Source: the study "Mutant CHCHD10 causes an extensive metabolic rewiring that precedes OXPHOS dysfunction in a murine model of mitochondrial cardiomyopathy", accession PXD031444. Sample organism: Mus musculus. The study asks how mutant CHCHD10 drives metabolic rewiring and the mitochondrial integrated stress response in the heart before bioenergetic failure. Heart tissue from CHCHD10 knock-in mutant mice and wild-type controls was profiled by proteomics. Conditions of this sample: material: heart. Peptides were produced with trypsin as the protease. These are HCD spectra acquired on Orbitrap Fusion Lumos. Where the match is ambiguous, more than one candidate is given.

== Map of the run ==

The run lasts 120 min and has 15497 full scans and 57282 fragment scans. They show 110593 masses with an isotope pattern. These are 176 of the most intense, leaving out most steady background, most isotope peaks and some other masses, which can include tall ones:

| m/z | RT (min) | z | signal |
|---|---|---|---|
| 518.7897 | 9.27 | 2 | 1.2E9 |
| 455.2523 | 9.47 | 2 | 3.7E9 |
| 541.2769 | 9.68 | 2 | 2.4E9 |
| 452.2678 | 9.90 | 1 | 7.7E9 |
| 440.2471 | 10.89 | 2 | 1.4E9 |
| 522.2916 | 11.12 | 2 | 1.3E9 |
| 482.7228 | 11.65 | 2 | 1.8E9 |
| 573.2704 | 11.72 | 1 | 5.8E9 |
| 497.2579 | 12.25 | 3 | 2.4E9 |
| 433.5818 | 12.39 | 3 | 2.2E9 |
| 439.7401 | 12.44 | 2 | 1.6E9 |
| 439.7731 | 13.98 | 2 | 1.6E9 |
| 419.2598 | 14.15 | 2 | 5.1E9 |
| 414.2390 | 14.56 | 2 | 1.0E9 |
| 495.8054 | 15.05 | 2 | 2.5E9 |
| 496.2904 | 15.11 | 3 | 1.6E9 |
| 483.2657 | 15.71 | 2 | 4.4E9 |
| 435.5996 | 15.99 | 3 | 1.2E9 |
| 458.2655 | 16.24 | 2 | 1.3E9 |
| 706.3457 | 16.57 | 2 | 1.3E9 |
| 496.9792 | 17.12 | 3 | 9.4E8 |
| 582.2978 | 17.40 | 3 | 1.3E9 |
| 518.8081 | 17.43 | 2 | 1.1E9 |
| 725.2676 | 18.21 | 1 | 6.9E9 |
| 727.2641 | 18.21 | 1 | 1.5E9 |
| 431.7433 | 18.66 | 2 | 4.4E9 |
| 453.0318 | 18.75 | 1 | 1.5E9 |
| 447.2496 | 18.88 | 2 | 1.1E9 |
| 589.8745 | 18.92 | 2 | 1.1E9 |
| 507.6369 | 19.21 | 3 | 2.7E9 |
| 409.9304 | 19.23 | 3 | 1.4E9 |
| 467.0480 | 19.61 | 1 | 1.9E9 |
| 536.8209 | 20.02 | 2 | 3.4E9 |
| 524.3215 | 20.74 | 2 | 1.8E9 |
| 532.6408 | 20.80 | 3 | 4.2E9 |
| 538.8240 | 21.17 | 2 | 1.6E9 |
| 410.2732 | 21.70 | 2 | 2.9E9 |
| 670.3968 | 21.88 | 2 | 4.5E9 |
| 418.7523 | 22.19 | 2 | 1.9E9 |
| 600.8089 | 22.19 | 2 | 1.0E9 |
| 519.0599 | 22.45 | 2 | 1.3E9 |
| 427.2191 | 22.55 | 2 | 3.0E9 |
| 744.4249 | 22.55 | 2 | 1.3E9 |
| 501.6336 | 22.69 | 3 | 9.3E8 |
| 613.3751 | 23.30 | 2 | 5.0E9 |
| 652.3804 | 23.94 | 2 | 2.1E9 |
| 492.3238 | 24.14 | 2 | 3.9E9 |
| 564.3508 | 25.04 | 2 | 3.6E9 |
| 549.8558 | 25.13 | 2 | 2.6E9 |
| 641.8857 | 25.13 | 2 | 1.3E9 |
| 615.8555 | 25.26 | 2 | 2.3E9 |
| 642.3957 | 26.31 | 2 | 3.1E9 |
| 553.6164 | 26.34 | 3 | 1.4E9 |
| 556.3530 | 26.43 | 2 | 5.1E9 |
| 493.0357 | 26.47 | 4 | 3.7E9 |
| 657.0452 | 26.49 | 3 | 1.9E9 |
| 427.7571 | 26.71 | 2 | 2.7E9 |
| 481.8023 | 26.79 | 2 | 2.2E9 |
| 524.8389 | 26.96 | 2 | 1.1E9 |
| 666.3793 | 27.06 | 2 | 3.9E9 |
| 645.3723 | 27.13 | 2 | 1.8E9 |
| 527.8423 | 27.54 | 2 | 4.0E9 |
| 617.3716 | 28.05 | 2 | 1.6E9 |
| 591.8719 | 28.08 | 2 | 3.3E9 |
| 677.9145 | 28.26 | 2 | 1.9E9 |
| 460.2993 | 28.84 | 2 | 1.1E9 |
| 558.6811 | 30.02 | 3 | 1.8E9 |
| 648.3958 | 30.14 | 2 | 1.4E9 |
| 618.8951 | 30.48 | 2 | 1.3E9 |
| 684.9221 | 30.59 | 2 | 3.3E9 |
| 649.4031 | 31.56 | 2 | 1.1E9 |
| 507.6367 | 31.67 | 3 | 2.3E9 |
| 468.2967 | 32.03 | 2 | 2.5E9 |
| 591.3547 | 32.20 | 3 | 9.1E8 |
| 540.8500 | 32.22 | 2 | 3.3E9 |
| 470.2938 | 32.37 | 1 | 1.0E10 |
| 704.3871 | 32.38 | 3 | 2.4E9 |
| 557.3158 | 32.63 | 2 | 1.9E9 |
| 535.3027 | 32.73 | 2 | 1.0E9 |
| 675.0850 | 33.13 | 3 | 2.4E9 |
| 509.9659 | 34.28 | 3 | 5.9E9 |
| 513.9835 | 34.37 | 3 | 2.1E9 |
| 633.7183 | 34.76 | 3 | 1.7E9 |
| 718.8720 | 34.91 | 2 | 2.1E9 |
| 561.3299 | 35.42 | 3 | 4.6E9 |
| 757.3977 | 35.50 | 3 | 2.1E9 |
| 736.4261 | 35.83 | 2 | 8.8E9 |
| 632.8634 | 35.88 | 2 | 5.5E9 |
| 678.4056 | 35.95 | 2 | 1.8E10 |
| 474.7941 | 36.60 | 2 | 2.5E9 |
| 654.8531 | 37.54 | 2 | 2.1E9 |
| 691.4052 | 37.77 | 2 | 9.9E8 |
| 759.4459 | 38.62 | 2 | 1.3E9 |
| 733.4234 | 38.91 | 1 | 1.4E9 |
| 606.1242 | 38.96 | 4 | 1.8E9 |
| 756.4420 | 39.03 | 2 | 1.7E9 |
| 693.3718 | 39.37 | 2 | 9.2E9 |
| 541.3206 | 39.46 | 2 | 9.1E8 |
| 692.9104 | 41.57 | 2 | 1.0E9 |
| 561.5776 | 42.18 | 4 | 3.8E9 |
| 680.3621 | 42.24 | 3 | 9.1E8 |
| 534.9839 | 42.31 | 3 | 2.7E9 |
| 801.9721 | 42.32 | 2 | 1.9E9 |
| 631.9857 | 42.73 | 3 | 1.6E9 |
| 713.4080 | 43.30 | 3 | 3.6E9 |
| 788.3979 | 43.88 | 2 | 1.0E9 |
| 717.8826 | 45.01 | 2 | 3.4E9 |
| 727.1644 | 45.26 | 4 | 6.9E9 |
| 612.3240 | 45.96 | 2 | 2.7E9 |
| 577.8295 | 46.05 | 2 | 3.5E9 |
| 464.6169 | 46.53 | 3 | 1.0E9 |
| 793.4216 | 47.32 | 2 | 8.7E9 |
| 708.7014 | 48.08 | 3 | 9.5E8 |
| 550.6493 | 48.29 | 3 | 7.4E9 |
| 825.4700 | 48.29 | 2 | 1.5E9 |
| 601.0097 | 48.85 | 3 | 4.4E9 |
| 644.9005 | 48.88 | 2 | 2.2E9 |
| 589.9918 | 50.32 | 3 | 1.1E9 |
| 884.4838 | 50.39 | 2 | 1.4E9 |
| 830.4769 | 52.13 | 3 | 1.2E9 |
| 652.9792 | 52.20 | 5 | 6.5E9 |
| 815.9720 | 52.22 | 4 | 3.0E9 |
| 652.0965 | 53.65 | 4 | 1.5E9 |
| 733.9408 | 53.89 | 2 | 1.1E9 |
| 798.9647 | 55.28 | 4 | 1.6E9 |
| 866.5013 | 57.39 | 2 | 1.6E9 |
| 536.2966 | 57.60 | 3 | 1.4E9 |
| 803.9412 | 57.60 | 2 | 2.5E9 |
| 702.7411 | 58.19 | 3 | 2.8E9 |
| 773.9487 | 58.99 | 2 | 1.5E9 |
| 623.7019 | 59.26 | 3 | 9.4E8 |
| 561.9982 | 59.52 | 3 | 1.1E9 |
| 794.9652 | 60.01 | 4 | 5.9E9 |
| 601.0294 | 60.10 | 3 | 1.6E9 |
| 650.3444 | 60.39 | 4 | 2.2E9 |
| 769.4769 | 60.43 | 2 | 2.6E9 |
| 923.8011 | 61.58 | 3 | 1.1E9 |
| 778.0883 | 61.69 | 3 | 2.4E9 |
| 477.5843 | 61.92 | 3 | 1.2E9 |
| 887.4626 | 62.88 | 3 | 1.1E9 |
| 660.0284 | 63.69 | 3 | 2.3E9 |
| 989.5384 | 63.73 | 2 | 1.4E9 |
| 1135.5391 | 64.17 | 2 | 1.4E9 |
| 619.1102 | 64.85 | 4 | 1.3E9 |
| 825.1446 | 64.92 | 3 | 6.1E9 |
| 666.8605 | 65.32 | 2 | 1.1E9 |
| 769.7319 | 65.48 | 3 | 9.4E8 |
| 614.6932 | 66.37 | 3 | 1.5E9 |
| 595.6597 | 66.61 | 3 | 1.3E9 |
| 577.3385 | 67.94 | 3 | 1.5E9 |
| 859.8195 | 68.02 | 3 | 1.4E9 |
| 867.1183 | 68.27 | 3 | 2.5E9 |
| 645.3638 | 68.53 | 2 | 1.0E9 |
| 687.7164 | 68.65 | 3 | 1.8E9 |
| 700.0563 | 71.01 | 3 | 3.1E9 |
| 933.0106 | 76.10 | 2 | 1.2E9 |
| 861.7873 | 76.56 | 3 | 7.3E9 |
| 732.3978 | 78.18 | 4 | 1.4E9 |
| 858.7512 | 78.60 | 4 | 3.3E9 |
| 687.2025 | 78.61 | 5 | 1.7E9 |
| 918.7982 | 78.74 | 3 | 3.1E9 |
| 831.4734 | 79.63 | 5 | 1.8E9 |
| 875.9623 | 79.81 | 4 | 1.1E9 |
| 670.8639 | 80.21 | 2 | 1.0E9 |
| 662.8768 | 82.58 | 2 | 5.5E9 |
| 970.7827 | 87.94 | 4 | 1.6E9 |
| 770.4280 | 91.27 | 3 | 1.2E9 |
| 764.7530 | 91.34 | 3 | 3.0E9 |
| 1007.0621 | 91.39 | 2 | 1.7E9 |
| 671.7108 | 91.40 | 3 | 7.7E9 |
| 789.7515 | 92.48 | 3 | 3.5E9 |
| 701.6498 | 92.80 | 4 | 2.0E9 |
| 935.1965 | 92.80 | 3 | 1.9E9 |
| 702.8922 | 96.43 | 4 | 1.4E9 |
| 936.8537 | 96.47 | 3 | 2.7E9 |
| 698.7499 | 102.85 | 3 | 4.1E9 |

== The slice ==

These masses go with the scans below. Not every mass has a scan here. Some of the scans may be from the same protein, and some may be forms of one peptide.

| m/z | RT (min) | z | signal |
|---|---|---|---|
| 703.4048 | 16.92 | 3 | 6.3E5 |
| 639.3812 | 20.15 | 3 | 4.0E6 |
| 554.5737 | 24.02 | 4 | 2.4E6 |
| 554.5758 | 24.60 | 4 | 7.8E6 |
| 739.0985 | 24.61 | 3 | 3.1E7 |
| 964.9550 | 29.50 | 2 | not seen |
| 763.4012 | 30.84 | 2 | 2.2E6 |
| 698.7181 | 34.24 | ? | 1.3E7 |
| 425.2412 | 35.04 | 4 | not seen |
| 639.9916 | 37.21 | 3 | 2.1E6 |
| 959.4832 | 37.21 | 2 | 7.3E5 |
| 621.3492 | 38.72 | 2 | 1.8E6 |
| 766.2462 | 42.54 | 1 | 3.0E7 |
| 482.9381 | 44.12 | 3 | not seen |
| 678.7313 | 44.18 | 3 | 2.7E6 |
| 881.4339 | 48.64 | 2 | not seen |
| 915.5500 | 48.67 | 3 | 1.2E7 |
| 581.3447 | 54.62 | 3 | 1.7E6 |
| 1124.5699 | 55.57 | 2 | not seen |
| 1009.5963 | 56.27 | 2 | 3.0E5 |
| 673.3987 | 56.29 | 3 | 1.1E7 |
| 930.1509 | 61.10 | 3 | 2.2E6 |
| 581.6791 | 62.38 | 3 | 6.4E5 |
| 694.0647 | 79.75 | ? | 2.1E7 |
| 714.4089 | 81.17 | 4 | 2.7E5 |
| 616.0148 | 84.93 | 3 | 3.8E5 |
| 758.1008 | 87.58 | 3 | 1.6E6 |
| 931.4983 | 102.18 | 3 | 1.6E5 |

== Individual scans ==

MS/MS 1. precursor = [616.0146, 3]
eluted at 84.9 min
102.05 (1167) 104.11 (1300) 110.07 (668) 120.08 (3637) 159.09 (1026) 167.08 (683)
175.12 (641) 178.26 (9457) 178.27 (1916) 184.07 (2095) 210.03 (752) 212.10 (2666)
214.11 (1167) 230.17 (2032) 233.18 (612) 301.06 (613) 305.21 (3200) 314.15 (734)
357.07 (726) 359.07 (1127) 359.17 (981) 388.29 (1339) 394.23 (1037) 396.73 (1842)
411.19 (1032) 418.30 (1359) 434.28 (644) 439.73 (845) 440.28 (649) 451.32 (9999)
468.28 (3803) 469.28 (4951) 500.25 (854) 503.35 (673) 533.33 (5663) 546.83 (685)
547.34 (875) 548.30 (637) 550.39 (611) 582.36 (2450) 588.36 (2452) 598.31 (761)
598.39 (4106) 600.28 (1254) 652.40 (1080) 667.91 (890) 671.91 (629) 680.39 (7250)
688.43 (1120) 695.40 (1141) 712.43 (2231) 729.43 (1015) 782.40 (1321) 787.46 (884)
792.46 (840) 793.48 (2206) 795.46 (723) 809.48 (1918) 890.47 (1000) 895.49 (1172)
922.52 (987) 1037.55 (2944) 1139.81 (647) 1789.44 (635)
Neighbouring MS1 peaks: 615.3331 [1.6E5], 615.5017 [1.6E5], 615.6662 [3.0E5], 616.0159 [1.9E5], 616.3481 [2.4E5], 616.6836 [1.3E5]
Match: (+304.21)-LDFIEDPNFK(+304.21) (99%)
Peak annotations: 451.32 (y1), 598.39 (y2), 712.43 (y3), 809.48 (y4), 418.30 (b1), 533.33 (b2), 680.39 (b3), 793.48 (b4), 922.52 (b5), 1037.55 (b6), 695.40 (y3-NH3), 792.46 (y4-NH3), 396.73 (y4-NH3++), 652.40 (a3), 212.10 (internal-PN), 359.17 (internal-PNF), 102.05 (immonium E), 120.08 (immonium F), 305.21 (intact tag)

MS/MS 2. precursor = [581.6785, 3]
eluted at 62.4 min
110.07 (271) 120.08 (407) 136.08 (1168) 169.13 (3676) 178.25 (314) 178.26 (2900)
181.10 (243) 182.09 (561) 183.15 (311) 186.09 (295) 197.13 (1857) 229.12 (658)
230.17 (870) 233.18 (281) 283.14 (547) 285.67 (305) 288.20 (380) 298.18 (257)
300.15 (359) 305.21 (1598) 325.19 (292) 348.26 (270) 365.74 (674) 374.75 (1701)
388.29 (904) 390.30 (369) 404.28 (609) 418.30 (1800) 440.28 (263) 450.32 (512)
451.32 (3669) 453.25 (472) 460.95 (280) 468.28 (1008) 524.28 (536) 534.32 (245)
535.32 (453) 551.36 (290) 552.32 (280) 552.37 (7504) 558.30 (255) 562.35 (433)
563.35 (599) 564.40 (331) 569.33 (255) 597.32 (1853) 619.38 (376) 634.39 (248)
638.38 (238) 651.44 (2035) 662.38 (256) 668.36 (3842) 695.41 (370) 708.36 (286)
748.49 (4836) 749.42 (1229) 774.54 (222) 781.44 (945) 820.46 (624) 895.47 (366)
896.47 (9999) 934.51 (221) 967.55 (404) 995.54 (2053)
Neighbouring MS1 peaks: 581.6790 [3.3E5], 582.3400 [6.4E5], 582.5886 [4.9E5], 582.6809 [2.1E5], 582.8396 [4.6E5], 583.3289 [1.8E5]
Match: (+304.21)-YEALDVPVTK(+304.21) (99%)
Peak annotations: 451.32 (y1), 552.37 (y2), 651.44 (y3), 748.49 (y4), 374.75 (y4++), 638.38 (y9++), 468.28 (b1), 597.32 (b2), 668.36 (b3), 781.44 (b4), 896.47 (b5), 995.54 (b6), 365.74 (y4-H2O++), 440.28 (a1), 569.33 (a2), 967.55 (a6), 169.13 (internal-VP-CO), 197.13 (internal-VP), 229.12 (internal-LD), 298.18 (internal-PVT), 300.15 (internal-ALD), 136.08 (immonium Y), 305.21 (intact tag)

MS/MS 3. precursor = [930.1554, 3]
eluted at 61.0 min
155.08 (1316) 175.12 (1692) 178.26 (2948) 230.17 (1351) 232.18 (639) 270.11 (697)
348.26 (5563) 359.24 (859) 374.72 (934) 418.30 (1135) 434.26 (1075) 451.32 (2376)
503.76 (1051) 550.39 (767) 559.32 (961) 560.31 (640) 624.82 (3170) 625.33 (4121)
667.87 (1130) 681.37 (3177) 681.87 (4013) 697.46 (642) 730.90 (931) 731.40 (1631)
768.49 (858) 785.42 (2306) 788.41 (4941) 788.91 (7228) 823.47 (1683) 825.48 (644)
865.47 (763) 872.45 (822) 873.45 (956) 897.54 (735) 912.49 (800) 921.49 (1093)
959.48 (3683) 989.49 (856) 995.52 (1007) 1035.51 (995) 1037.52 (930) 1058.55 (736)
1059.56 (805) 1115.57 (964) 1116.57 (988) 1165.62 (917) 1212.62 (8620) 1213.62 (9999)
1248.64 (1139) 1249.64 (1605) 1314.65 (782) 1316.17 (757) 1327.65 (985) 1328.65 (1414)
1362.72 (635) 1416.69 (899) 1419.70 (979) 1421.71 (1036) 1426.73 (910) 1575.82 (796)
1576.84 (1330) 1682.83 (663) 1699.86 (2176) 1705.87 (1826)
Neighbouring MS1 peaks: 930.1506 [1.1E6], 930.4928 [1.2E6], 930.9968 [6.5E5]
Match: (+304.21)-TARDEEIELVDPGVSSPEAEALR isolated at M+1 (99%)
Peak annotations: 175.12 (y1), 359.24 (y3), 559.32 (y5), 785.42 (y7), 872.45 (y8), 959.48 (y9), 1058.55 (y10), 1115.57 (y11), 1212.62 (y12), 1327.65 (y13), 1426.73 (y14), 374.72 (b4++), 503.76 (b6++), 1248.64 (b8), 624.82 (b8++), 681.37 (b9++), 730.90 (b10++), 1575.82 (b11), 788.41 (b11++), 731.40 (b4-NH3), 989.49 (b6-NH3), 270.11 (internal-DPG), 625.33 (b8++ isotope), 681.87 (b9++ isotope), 788.91 (b11++ isotope), 873.45 (y8 isotope), 1059.56 (y10 isotope), 1116.57 (y11 isotope), 1213.62 (y12 isotope), 1249.64 (b8 isotope), 1328.65 (y13 isotope), 1576.84 (b11 isotope)

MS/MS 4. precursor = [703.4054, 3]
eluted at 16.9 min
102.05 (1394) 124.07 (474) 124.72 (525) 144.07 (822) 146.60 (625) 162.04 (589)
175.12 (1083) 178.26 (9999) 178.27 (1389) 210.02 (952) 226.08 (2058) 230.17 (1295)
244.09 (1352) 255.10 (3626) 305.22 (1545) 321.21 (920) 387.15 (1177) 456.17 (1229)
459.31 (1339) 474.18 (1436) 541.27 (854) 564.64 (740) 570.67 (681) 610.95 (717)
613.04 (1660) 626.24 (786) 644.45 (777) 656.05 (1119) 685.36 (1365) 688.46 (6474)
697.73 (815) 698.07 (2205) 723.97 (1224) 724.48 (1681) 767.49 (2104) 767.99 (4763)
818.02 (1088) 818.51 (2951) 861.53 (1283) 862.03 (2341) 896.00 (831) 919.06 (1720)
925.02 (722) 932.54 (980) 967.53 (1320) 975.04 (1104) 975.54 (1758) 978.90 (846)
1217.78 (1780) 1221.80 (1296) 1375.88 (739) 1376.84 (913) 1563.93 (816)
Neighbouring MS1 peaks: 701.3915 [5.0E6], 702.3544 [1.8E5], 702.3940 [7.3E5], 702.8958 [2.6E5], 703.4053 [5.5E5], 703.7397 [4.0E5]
Match: (+42.01)-TENSTSAPAAK(+304.21)PK(+304.21)R (99%)
Peak annotations: 175.12 (y1), 688.46 (y7++), 723.97 (y8++), 767.49 (y9++), 818.02 (y10++), 861.53 (y11++), 144.07 (b1), 387.15 (b3), 474.18 (b4), 255.10 (b2-H2O), 456.17 (b4-H2O), 697.73 (parent-NH3+++), 102.05 (immonium E), 305.22 (intact tag), 724.48 (y8++ isotope), 862.03 (y11++ isotope)

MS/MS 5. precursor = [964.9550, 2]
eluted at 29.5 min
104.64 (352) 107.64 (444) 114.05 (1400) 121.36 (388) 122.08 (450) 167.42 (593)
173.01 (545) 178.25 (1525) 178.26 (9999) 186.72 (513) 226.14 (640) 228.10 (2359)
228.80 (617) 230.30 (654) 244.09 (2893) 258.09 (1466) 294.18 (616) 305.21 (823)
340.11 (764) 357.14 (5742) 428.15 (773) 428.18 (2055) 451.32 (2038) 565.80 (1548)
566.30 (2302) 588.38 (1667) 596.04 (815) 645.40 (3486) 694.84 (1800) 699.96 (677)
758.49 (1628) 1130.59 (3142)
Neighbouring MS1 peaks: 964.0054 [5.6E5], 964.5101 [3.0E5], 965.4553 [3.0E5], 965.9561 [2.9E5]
Match: (+42.01)-ANEANPC(+57.02)PC(+57.02)DIGHK(+304.21) (99%)
Peak annotations: 451.32 (y1), 588.38 (y2), 645.40 (y3), 758.49 (y4), 1130.59 (y7), 565.80 (y7++), 114.05 (b1), 228.10 (b2), 357.14 (b3), 428.18 (b4), 340.11 (b3-NH3), 244.09 (internal-NE), 258.09 (internal-PC(+57.02)), 305.21 (intact tag)

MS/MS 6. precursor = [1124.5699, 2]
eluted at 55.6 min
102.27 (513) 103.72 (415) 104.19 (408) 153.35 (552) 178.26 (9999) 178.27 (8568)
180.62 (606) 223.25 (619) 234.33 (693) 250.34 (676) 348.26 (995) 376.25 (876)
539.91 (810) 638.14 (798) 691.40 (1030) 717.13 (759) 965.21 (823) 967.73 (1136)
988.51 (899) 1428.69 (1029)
Match: (+304.21)-ASIDEPEVDIVGEGQTER (60%)
Peak annotations: 988.51 (y9), 1428.69 (y13), 376.25 (b1), 691.40 (b4), 348.26 (a1)

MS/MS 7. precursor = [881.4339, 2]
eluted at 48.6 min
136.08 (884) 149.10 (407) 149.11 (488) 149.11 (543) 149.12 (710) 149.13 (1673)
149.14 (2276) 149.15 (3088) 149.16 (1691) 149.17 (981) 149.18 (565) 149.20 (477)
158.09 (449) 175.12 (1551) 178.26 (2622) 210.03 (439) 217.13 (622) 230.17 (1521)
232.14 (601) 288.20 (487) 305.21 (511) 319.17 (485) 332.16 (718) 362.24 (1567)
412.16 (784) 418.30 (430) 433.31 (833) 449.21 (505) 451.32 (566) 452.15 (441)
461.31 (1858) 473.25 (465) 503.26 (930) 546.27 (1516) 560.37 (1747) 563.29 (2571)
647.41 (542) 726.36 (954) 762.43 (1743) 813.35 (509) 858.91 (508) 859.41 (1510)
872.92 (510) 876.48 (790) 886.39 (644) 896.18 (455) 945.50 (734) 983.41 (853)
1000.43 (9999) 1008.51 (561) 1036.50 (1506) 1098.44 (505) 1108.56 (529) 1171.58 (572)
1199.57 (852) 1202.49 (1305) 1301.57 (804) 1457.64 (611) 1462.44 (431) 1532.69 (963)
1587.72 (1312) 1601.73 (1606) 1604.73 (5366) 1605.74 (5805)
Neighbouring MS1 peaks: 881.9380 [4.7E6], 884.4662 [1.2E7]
Match: (+304.21)-GVVSDNC(+57.02)YPFSGR (99%)
Peak annotations: 175.12 (y1), 232.14 (y2), 319.17 (y3), 563.29 (y5), 726.36 (y6), 886.39 (y7), 1000.43 (y8), 1202.49 (y10), 1301.57 (y11), 362.24 (b1), 461.31 (b2), 560.37 (b3), 647.41 (b4), 762.43 (b5), 876.48 (b6), 1036.50 (b7), 1199.57 (b8), 158.09 (y1-NH3), 449.21 (y4-NH3), 546.27 (y5-NH3), 983.41 (y8-NH3), 1098.44 (y9-NH3), 433.31 (a2), 1008.51 (a7), 1171.58 (a8), 872.92 (parent-NH3++), 332.16 (internal-PFS), 136.08 (immonium Y), 305.21 (intact tag)

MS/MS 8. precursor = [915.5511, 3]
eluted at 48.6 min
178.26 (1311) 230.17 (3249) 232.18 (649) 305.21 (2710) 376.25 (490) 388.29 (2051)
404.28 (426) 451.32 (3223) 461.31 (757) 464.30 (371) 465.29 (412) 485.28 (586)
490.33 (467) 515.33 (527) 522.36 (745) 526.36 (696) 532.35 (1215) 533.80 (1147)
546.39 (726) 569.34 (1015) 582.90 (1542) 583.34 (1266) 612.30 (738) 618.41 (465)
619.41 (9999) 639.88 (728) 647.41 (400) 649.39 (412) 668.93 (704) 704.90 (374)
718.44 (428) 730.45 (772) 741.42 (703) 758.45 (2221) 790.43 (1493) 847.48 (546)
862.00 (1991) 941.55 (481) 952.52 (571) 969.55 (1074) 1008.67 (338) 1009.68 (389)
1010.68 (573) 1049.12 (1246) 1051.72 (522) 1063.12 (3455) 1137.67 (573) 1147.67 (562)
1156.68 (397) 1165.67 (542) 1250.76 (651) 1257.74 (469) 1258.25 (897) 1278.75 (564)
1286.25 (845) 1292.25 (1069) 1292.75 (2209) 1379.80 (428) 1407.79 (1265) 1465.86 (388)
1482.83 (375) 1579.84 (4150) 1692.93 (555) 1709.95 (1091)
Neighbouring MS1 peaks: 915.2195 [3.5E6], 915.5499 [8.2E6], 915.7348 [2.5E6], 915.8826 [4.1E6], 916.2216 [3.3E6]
Match: no peptide assigned
Seems to contain ions of: (+304.21)-ARPEPNPVIEGDLK(+304.21)PAK(+304.21), charge 3, m/z 915.22; its peaks: 451.32 (y1), 522.36 (y2), 532.35 (b2), 619.41 (y3), 758.45 (b4), 969.55 (b6), 1051.72 (y4), 1165.67 (b8), 1278.75 (b9), 1407.79 (b10), 1579.84 (b12), 1692.93 (b13)

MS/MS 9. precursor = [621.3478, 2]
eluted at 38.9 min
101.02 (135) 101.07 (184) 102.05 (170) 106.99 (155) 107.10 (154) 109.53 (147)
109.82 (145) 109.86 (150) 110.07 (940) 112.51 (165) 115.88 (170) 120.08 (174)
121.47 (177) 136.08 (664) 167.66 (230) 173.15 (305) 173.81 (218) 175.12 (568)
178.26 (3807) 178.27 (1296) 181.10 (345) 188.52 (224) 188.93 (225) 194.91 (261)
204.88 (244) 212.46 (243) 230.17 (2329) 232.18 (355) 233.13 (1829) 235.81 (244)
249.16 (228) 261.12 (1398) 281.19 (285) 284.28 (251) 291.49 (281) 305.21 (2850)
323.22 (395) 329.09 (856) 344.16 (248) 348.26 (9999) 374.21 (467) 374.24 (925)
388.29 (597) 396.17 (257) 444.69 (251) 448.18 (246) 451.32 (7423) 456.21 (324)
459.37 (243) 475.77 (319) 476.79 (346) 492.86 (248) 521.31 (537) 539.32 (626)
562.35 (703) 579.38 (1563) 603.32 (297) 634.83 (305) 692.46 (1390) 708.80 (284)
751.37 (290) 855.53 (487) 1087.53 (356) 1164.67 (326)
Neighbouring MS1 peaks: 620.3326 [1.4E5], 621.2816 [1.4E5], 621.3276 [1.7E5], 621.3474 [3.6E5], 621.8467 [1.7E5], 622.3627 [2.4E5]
Match: not identified

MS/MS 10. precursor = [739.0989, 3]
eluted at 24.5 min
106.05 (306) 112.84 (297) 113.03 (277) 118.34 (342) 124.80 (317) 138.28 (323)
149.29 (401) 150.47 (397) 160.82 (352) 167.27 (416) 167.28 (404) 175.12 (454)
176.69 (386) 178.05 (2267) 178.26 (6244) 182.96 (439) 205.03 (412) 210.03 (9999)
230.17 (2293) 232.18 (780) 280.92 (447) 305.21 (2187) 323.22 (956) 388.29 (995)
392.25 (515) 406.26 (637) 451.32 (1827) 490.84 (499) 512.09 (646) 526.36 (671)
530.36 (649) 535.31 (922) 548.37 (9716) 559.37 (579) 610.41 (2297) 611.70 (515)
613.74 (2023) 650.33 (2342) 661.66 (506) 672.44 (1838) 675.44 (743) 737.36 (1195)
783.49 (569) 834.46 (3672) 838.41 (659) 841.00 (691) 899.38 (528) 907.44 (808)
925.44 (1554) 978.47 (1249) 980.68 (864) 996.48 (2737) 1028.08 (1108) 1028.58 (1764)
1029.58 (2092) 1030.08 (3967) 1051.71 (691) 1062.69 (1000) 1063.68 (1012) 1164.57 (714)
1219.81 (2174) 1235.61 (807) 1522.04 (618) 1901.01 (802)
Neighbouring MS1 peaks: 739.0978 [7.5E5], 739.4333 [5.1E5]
Match: (+304.21)-TEN(+0.98)STSAPAAK(+304.21)PK(+304.21) (99%)
Peak annotations: 451.32 (y1), 548.37 (y2), 980.68 (y3), 490.84 (y3++), 1051.71 (y4), 526.36 (y4++), 1219.81 (y6), 610.41 (y6++), 783.49 (y10++), 841.00 (y11++), 406.26 (b1), 535.31 (b2), 650.33 (b3), 737.36 (b4), 838.41 (b5), 925.44 (b6), 996.48 (b7), 1164.57 (b9), 1235.61 (b10), 834.46 (b11++), 530.36 (y2-H2O), 907.44 (b6-H2O), 978.47 (b7-H2O), 672.44 (internal-PAAK(+304.21)), 305.21 (intact tag)

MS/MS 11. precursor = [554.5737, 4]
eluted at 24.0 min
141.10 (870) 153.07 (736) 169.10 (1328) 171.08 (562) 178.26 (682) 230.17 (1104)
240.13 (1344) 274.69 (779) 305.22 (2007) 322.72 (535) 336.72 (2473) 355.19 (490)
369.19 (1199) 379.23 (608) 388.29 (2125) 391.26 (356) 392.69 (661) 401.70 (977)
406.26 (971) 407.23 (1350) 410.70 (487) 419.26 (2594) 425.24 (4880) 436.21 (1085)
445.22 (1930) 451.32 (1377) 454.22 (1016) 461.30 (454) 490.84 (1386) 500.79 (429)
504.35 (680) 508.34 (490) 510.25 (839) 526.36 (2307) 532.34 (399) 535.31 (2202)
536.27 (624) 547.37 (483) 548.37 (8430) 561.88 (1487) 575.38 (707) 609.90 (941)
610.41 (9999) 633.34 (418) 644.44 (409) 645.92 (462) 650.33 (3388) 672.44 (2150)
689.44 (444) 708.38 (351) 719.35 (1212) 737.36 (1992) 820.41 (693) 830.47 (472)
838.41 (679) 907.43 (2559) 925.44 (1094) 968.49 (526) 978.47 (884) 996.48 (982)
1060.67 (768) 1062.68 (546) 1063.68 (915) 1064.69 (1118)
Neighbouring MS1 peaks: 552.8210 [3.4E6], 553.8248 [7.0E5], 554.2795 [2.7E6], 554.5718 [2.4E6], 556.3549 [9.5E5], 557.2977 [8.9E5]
The same neutral mass as scan 10, at another charge and at about the same time. Recurring here: scan 10's b5, b6, b7, y1, y2, y3++, y4++ and y6++.
Match: (+304.21)-TEN(+0.98)STSAPAAK(+304.21)PK(+304.21) (99%)
Peak annotations: 451.32 (y1), 548.37 (y2), 274.69 (y2++), 490.84 (y3++), 526.36 (y4++), 561.88 (y5++), 610.41 (y6++), 645.92 (y7++), 689.44 (y8++), 406.26 (b1), 535.31 (b2), 650.33 (b3), 737.36 (b4), 838.41 (b5), 925.44 (b6), 996.48 (b7), 719.35 (b4-H2O), 820.41 (b5-H2O), 907.43 (b6-H2O), 978.47 (b7-H2O), 968.49 (a7), 141.10 (internal-AP-CO), 169.10 (internal-AP), 240.13 (internal-APA), 504.35 (internal-AK(+304.21)), 575.38 (internal-AAK(+304.21)), 672.44 (internal-PAAK(+304.21)), 305.22 (intact tag)

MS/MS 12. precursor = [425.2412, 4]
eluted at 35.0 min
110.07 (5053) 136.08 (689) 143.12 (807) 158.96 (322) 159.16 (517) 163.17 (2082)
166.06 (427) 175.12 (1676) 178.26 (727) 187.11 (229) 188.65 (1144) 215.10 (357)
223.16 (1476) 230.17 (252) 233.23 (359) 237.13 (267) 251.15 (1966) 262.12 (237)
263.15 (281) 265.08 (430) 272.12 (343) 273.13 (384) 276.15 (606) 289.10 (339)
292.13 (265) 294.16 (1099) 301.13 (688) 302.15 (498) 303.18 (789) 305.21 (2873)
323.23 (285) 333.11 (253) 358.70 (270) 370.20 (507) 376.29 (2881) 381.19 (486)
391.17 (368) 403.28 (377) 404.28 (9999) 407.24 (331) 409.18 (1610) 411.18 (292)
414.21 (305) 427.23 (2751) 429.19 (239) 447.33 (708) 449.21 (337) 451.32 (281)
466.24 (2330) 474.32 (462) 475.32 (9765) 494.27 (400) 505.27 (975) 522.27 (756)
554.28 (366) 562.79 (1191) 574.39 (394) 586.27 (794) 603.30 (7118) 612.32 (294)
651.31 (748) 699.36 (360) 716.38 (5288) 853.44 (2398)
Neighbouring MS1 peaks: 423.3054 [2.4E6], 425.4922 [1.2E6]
Match: (+304.21)-VAVN(+0.98)GVHLHYQR (99%)
Peak annotations: 175.12 (y1), 303.18 (y2), 466.24 (y3), 603.30 (y4), 302.15 (y4++), 716.38 (y5), 358.70 (y5++), 853.44 (y6), 427.23 (y6++), 505.27 (y8++), 562.79 (y9++), 612.32 (y10++), 404.28 (b1), 475.32 (b2), 574.39 (b3), 449.21 (y3-NH3), 586.27 (y4-NH3), 699.36 (y5-NH3), 554.28 (y9-NH3++), 376.29 (a1), 447.33 (a2), 187.11 (internal-VN(+0.98)-CO), 215.10 (internal-VN(+0.98)), 223.16 (internal-HL-CO), 237.13 (internal-VH), 251.15 (internal-HL), 272.12 (internal-VN(+0.98)G), 273.13 (internal-HY-CO), 292.13 (internal-YQ), 294.16 (internal-GVH), 301.13 (internal-HY), 407.24 (internal-GVHL), 409.18 (internal-N(+0.98)GVH), 414.21 (internal-LHY), 429.19 (internal-HYQ), 110.07 (immonium H), 136.08 (immonium Y), 305.21 (intact tag)

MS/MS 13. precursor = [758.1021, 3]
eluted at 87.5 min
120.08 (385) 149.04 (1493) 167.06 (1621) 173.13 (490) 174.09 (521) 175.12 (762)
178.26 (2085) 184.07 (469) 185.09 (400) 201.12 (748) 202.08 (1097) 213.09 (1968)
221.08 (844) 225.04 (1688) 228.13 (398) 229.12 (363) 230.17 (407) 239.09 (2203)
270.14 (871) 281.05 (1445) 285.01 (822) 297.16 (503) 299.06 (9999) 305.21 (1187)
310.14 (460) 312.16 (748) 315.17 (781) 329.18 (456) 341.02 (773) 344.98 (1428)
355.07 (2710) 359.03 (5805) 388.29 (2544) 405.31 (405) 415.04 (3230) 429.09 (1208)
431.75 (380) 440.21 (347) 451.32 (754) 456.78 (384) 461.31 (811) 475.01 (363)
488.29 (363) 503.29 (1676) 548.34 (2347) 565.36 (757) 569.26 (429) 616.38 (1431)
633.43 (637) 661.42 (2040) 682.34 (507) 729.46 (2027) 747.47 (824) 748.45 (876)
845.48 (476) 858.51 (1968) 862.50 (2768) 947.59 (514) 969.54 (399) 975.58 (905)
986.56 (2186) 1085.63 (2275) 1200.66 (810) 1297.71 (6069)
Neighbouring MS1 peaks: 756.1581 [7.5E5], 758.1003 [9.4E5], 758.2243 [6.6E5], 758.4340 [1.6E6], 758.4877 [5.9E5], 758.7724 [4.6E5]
Match: NSLK(+304.21)DLPDVQELITQVR (99%)
Peak annotations: 175.12 (y1), 503.29 (y4), 616.38 (y5), 729.46 (y6), 858.51 (y7), 986.56 (y8), 1085.63 (y9), 1200.66 (y10), 1297.71 (y11), 202.08 (b2), 315.17 (b3), 747.47 (b4), 862.50 (b5), 431.75 (b5++), 975.58 (b6), 488.29 (b6++), 969.54 (y8-NH3), 184.07 (b2-H2O), 297.16 (b3-H2O), 845.48 (b5-NH3), 174.09 (a2), 947.59 (a6), 312.16 (internal-PDV), 329.18 (internal-TQV), 440.21 (internal-PDVQ), 569.26 (internal-PDVQE), 633.43 (internal-SLK(+304.21)), 661.42 (internal-LK(+304.21)D), 682.34 (internal-PDVQEL), 748.45 (internal-SLK(+304.21)D), 305.21 (intact tag)

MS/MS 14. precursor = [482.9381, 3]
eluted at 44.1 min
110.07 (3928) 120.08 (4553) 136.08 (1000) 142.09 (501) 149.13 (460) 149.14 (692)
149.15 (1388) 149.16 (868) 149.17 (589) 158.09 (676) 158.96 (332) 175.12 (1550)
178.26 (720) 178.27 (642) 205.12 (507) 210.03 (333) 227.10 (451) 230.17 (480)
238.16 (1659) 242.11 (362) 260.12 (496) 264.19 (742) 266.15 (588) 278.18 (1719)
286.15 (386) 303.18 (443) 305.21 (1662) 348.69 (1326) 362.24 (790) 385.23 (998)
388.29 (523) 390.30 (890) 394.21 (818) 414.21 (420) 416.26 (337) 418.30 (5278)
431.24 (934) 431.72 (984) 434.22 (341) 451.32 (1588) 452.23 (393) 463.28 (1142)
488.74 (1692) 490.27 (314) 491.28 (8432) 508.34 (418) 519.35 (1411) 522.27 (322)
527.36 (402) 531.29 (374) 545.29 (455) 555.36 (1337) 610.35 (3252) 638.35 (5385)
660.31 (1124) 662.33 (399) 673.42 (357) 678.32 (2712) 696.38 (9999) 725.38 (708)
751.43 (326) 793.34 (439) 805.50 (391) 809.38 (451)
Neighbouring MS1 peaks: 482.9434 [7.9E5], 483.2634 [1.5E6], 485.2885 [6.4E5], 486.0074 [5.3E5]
Match: no confident match

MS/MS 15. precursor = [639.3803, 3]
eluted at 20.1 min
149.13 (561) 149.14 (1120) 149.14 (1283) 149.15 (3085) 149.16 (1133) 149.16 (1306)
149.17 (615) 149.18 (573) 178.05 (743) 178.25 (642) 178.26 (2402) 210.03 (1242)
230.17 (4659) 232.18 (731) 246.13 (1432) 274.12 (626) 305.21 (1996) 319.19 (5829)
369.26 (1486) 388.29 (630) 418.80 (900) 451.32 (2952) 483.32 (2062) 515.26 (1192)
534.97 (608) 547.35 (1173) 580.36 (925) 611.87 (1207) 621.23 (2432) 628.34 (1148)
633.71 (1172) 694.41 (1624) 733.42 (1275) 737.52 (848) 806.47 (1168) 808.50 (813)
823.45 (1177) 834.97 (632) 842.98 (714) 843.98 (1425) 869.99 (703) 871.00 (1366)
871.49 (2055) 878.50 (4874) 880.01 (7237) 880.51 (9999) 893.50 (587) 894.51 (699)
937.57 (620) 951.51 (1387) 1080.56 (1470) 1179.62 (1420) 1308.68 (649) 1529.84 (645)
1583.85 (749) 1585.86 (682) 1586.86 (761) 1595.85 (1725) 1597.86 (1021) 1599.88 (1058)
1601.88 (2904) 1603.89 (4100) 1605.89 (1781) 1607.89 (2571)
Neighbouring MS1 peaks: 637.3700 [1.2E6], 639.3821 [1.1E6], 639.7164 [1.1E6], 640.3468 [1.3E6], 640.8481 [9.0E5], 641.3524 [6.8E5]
Match: (+304.21)-K(+304.21)VEQENEK(+304.21) (99%)
Peak annotations: 451.32 (y1), 580.36 (y2), 694.41 (y3), 823.45 (y4), 951.51 (y5), 1080.56 (y6), 1179.62 (y7), 737.52 (b1), 369.26 (b1++), 418.80 (b2++), 483.32 (b3++), 547.35 (b4++), 611.87 (b5++), 733.42 (b7++), 633.71 (parent-NH3+++), 305.21 (intact tag)

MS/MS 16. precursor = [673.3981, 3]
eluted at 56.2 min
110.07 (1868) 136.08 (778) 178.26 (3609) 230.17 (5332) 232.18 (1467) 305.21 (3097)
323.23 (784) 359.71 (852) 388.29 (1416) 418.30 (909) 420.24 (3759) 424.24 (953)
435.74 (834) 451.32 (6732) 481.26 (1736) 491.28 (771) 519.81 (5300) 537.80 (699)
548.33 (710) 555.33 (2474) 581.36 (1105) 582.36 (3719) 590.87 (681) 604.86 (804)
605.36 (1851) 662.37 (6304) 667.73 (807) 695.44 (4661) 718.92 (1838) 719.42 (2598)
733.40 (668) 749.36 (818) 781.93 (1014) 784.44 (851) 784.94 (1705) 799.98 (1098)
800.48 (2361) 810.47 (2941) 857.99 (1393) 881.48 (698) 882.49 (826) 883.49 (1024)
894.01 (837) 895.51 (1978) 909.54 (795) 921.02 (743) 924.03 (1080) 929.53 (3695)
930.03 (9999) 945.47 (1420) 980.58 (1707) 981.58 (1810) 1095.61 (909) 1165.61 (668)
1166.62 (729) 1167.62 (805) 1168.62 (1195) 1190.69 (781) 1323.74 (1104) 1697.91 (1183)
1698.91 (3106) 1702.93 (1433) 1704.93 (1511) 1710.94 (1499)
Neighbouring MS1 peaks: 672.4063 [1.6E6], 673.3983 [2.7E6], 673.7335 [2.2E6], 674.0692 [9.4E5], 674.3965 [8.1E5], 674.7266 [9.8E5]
Match: (+304.21)-DAK(+304.21)DAVDLMK(+304.21) (99%)
Peak annotations: 451.32 (y1), 582.36 (y2), 695.44 (y3), 810.47 (y4), 909.54 (y5), 980.58 (y6), 1095.61 (y7), 799.98 (y9++), 420.24 (b1), 491.28 (b2), 519.81 (b4++), 555.33 (b5++), 604.86 (b6++), 1323.74 (b7), 662.37 (b7++), 718.92 (b8++), 784.44 (b9++), 667.73 (parent-NH3+++), 305.21 (intact tag), 719.42 (b8++ isotope), 981.58 (y6 isotope)

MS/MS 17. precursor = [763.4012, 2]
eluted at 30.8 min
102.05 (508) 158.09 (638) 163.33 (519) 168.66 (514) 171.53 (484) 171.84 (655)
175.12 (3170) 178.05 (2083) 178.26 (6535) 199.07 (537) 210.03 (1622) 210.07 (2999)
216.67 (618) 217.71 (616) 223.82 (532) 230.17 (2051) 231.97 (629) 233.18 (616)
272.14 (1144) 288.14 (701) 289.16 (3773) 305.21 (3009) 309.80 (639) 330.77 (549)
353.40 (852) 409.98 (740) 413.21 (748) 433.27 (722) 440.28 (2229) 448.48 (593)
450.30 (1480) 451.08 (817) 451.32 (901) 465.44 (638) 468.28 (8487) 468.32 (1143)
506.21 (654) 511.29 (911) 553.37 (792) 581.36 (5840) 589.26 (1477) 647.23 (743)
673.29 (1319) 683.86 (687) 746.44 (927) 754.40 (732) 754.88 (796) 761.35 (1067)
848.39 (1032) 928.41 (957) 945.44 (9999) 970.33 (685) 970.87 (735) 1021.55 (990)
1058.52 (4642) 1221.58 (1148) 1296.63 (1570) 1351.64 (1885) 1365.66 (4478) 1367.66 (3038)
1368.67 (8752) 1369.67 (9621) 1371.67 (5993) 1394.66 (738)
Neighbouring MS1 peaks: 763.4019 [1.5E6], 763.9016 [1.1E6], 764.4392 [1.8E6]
Match: (+304.21)-YLPSANASENR (99%)
Peak annotations: 175.12 (y1), 289.16 (y2), 761.35 (y7), 848.39 (y8), 945.44 (y9), 1058.52 (y10), 468.28 (b1), 581.36 (b2), 1021.55 (b7), 158.09 (y1-NH3), 272.14 (y2-NH3), 673.29 (y6-NH3), 928.41 (y9-NH3), 440.28 (a1), 553.37 (a2), 754.40 (parent-H2O++), 754.88 (parent-NH3++), 102.05 (immonium E), 305.21 (intact tag)

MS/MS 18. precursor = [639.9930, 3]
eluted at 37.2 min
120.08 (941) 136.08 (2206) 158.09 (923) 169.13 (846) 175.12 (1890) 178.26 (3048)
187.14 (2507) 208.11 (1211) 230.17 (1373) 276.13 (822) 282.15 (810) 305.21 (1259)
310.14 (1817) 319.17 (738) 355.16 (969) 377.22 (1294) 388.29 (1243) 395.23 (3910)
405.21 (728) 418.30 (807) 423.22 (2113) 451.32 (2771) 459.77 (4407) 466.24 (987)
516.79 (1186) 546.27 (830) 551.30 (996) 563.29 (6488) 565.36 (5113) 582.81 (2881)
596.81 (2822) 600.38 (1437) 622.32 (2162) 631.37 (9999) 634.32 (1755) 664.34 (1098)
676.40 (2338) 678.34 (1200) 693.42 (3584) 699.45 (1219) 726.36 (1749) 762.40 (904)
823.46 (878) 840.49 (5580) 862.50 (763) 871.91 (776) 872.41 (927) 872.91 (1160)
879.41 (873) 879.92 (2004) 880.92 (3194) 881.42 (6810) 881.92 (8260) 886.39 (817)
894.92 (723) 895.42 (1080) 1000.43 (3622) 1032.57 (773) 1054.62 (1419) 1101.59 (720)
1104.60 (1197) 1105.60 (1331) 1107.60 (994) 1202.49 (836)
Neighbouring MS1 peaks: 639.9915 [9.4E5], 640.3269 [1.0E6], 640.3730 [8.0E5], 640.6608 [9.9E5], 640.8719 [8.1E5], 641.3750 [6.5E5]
Compared with scan 7, this peptide measures about 156.10 Da heavier. Recurring here: that scan's y1, y3, y5, y6, y7, y8 and y10. Shifted by that mass: scan 7's b6 to 1032.57 (b7 here).
Match: (+304.21)-RGVVSDNC(+57.02)YPFSGR (99%)
Peak annotations: 175.12 (y1), 319.17 (y3), 466.24 (y4), 563.29 (y5), 282.15 (y5++), 726.36 (y6), 886.39 (y7), 1000.43 (y8), 1202.49 (y10), 459.77 (b6++), 1032.57 (b7), 516.79 (b7++), 596.81 (b8++), 678.34 (b9++), 158.09 (y1-NH3), 546.27 (y5-NH3), 600.38 (b3-NH3), 699.45 (b4-NH3), 634.32 (parent-NH3+++), 120.08 (immonium F), 136.08 (immonium Y), 305.21 (intact tag)

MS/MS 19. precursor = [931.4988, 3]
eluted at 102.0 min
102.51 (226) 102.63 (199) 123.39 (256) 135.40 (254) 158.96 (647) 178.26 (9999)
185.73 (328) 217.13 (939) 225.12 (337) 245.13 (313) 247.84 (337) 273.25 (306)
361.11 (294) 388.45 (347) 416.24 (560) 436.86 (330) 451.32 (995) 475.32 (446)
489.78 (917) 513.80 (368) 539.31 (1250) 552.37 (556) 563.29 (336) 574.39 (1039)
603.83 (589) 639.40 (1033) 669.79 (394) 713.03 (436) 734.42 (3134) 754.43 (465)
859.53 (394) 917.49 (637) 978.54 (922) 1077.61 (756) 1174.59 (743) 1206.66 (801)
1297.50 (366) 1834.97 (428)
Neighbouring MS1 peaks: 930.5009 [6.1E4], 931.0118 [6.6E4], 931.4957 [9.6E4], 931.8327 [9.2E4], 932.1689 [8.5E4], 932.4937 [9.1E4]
Match: (+304.21)-GIVC(+57.02)PFVEIEVAGAEYDSTK(+304.21) (99%)
Peak annotations: 451.32 (y1), 552.37 (y2), 639.40 (y3), 754.43 (y4), 917.49 (y5), 1174.59 (y8), 475.32 (b2), 574.39 (b3), 734.42 (b4), 978.54 (b6), 1077.61 (b7), 1206.66 (b8)

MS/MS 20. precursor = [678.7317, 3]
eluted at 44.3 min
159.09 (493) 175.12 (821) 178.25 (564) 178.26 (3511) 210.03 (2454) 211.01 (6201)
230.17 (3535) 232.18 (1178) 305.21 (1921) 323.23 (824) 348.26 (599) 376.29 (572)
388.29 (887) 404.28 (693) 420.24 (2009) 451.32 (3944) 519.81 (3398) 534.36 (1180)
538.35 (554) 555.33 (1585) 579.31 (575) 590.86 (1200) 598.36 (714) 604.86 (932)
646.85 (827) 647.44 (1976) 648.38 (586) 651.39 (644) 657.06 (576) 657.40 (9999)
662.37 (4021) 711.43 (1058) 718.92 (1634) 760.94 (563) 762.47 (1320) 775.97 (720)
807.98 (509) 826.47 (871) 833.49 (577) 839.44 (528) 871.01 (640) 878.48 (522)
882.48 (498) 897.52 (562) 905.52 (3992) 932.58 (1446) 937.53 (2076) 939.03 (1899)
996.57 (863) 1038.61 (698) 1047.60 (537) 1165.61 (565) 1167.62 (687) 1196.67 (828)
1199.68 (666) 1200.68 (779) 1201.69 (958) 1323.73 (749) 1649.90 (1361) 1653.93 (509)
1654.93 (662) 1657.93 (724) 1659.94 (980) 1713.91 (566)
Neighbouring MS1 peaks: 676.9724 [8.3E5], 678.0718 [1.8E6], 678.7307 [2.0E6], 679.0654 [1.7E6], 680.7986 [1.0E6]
Compared with scan 16, this peptide measures about 16.00 Da heavier. The peaks in common include that scan's b1, b4++, b5++, b6++, b7, b7++, b8++ and y1. Shifted by that mass, divided by the ion's charge: scan 16's y2 to 598.36, y3 to 711.43, y4 to 826.47, y6 to 996.57, y9++ to 807.98.
Match: (+304.21)-DAK(+304.21)DAVDLM(+15.99)K(+304.21) (99%)
Peak annotations: 451.32 (y1), 598.36 (y2), 711.43 (y3), 826.47 (y4), 996.57 (y6), 807.98 (y9++), 420.24 (b1), 1038.61 (b4), 519.81 (b4++), 555.33 (b5++), 604.86 (b6++), 1323.73 (b7), 662.37 (b7++), 718.92 (b8++), 534.36 (y2-CH4SO), 647.44 (y3-CH4SO), 762.47 (y4-CH4SO), 932.58 (y6-CH4SO), 1047.60 (y7-CH4SO), 775.97 (y9-CH4SO++), 657.40 (parent-CH4SO+++), 305.21 (intact tag)

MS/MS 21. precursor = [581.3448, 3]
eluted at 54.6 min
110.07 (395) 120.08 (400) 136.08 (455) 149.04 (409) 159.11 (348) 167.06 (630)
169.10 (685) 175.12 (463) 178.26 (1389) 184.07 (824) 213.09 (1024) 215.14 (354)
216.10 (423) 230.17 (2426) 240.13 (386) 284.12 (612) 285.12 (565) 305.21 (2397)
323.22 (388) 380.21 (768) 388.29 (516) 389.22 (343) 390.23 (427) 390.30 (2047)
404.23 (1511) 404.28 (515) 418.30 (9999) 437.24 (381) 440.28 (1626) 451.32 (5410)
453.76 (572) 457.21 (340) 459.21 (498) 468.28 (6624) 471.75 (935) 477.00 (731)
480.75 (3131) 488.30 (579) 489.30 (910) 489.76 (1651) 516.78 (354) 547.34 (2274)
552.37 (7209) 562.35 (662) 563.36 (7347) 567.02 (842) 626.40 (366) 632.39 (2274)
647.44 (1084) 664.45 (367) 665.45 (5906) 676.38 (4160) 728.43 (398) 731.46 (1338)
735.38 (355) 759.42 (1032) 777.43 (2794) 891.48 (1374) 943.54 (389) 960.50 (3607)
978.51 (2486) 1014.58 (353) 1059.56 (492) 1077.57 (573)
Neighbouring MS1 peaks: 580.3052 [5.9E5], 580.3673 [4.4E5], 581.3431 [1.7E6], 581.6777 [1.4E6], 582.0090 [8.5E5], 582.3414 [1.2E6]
Match: (+304.21)-LEETNSVLTK(+304.21) (99%)
Peak annotations: 451.32 (y1), 552.37 (y2), 665.45 (y3), 418.30 (b1), 547.34 (b2), 676.38 (b3), 777.43 (b4), 891.48 (b5), 978.51 (b6), 1077.57 (b7), 647.44 (y3-H2O), 759.42 (b4-H2O), 960.50 (b6-H2O), 1059.56 (b7-H2O), 390.30 (a1), 215.14 (internal-LT), 216.10 (internal-TN), 305.21 (intact tag)

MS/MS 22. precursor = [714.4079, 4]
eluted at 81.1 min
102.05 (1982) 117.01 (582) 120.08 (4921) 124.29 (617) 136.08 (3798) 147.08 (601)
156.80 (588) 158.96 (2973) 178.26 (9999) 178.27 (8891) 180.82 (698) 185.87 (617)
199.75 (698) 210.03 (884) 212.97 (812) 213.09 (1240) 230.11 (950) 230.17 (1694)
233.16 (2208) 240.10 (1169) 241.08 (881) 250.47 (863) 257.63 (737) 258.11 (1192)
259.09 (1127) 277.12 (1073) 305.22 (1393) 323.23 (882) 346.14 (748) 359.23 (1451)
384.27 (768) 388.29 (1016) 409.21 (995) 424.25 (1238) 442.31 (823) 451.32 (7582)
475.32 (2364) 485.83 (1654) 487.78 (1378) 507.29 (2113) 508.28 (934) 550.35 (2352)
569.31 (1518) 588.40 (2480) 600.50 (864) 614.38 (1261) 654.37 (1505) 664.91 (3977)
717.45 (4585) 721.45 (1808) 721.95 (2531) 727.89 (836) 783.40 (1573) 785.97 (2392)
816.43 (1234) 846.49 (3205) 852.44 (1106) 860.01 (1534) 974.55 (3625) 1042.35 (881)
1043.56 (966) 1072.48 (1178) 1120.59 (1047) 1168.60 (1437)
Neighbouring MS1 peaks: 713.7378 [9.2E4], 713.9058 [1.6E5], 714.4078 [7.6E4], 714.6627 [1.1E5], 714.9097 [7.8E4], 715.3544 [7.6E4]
Match: (+304.21)-GILEEQYFELTQESK(+304.21)K(+304.21) (99%)
Peak annotations: 451.32 (y1), 442.31 (y2++), 485.83 (y3++), 550.35 (y4++), 614.38 (y5++), 664.91 (y6++), 721.45 (y7++), 785.97 (y8++), 475.32 (b2), 588.40 (b3), 717.45 (b4), 846.49 (b5), 974.55 (b6), 1120.59 (b7-NH3), 102.05 (immonium E), 120.08 (immonium F), 136.08 (immonium Y), 305.22 (intact tag), 721.95 (y7++ isotope)

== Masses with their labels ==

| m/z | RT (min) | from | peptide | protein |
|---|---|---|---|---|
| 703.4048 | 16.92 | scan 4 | (+42.01)-TENSTSAPAAK(+304.21)PK(+304.21)R | H1-0 |
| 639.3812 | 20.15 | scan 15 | (+304.21)-K(+304.21)VEQENEK(+304.21) | Rock1 |
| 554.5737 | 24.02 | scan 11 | (+304.21)-TEN(+0.98)STSAPAAK(+304.21)PK(+304.21) | H1-0 |
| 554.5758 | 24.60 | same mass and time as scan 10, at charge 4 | (+304.21)-TEN(+0.98)STSAPAAK(+304.21)PK(+304.21) | H1-0 |
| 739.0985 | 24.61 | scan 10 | (+304.21)-TEN(+0.98)STSAPAAK(+304.21)PK(+304.21) | H1-0 |
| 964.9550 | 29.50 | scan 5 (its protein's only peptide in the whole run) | (+42.01)-ANEANPC(+57.02)PC(+57.02)DIGHK(+304.21) | Cmbl (rests on one peptide) |
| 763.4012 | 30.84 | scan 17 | (+304.21)-YLPSANASENR | Rock1 |
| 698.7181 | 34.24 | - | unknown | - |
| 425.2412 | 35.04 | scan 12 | (+304.21)-VAVN(+0.98)GVHLHYQR | Bphl |
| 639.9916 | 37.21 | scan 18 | (+304.21)-RGVVSDNC(+57.02)YPFSGR | Tinagl1 |
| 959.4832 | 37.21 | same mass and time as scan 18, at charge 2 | (+304.21)-RGVVSDNC(+57.02)YPFSGR | Tinagl1 |
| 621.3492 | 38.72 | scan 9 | unknown | - |
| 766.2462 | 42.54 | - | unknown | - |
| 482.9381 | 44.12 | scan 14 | unknown | - |
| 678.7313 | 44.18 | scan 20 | (+304.21)-DAK(+304.21)DAVDLM(+15.99)K(+304.21) | Bphl |
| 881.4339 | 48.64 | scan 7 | (+304.21)-GVVSDNC(+57.02)YPFSGR | Tinagl1 |
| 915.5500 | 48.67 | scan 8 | unknown | - |
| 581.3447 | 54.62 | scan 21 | (+304.21)-LEETNSVLTK(+304.21) | Rock1 |
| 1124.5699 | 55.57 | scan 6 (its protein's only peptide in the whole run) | (+304.21)-ASIDEPEVDIVGEGQTER (uncertain) | Abca8b, if the peptide is right (rests on one peptide) |
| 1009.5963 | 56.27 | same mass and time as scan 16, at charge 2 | (+304.21)-DAK(+304.21)DAVDLMK(+304.21) | Bphl |
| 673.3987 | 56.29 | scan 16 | (+304.21)-DAK(+304.21)DAVDLMK(+304.21) | Bphl |
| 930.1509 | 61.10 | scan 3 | (+304.21)-TARDEEIELVDPGVSSPEAEALR isolated at M+1 | Ehbp1l1 |
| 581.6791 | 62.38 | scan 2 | (+304.21)-YEALDVPVTK(+304.21) | Ehbp1l1 |
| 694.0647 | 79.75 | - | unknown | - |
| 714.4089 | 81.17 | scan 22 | (+304.21)-GILEEQYFELTQESK(+304.21)K(+304.21) | Rock1 |
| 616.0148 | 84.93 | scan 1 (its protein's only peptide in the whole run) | (+304.21)-LDFIEDPNFK(+304.21) | Cacna2d2 (rests on one peptide) |
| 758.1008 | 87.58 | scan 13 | NSLK(+304.21)DLPDVQELITQVR | Srp68 |
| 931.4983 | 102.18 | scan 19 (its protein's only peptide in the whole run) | (+304.21)-GIVC(+57.02)PFVEIEVAGAEYDSTK(+304.21) | Plcg1 (rests on one peptide) |

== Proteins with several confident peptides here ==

- Scans 2 and 3: 2 peptides of EH domain-binding protein 1-like protein 1 (Ehbp1l1, Q99MS7). These scans cover residues 1026-1048 and 1080-1089 of its 1716 residues.
- Scans 4, 10 and 11: 2 peptides of Histone H1.0 (H1-0, P10922). These scans cover residues 2-15 of its 194 residues.
- Scans 7 and 18: 2 peptides of Tubulointerstitial nephritis antigen-like (Tinagl1, Q99JR5). These scans cover residues 284-297 of its 466 residues.
- Scans 12, 16 and 20: 2 peptides of Serine hydrolase BPHL (Bphl, Q8R164). These scans cover residues 44-55 and 117-126 of its 291 residues.
- Scans 15, 17, 21 and 22: 4 peptides of Rho-associated protein kinase 1 (Rock1, P70335). These scans cover residues 405-415, 501-508, 907-922 and 941-950 of its 1354 residues.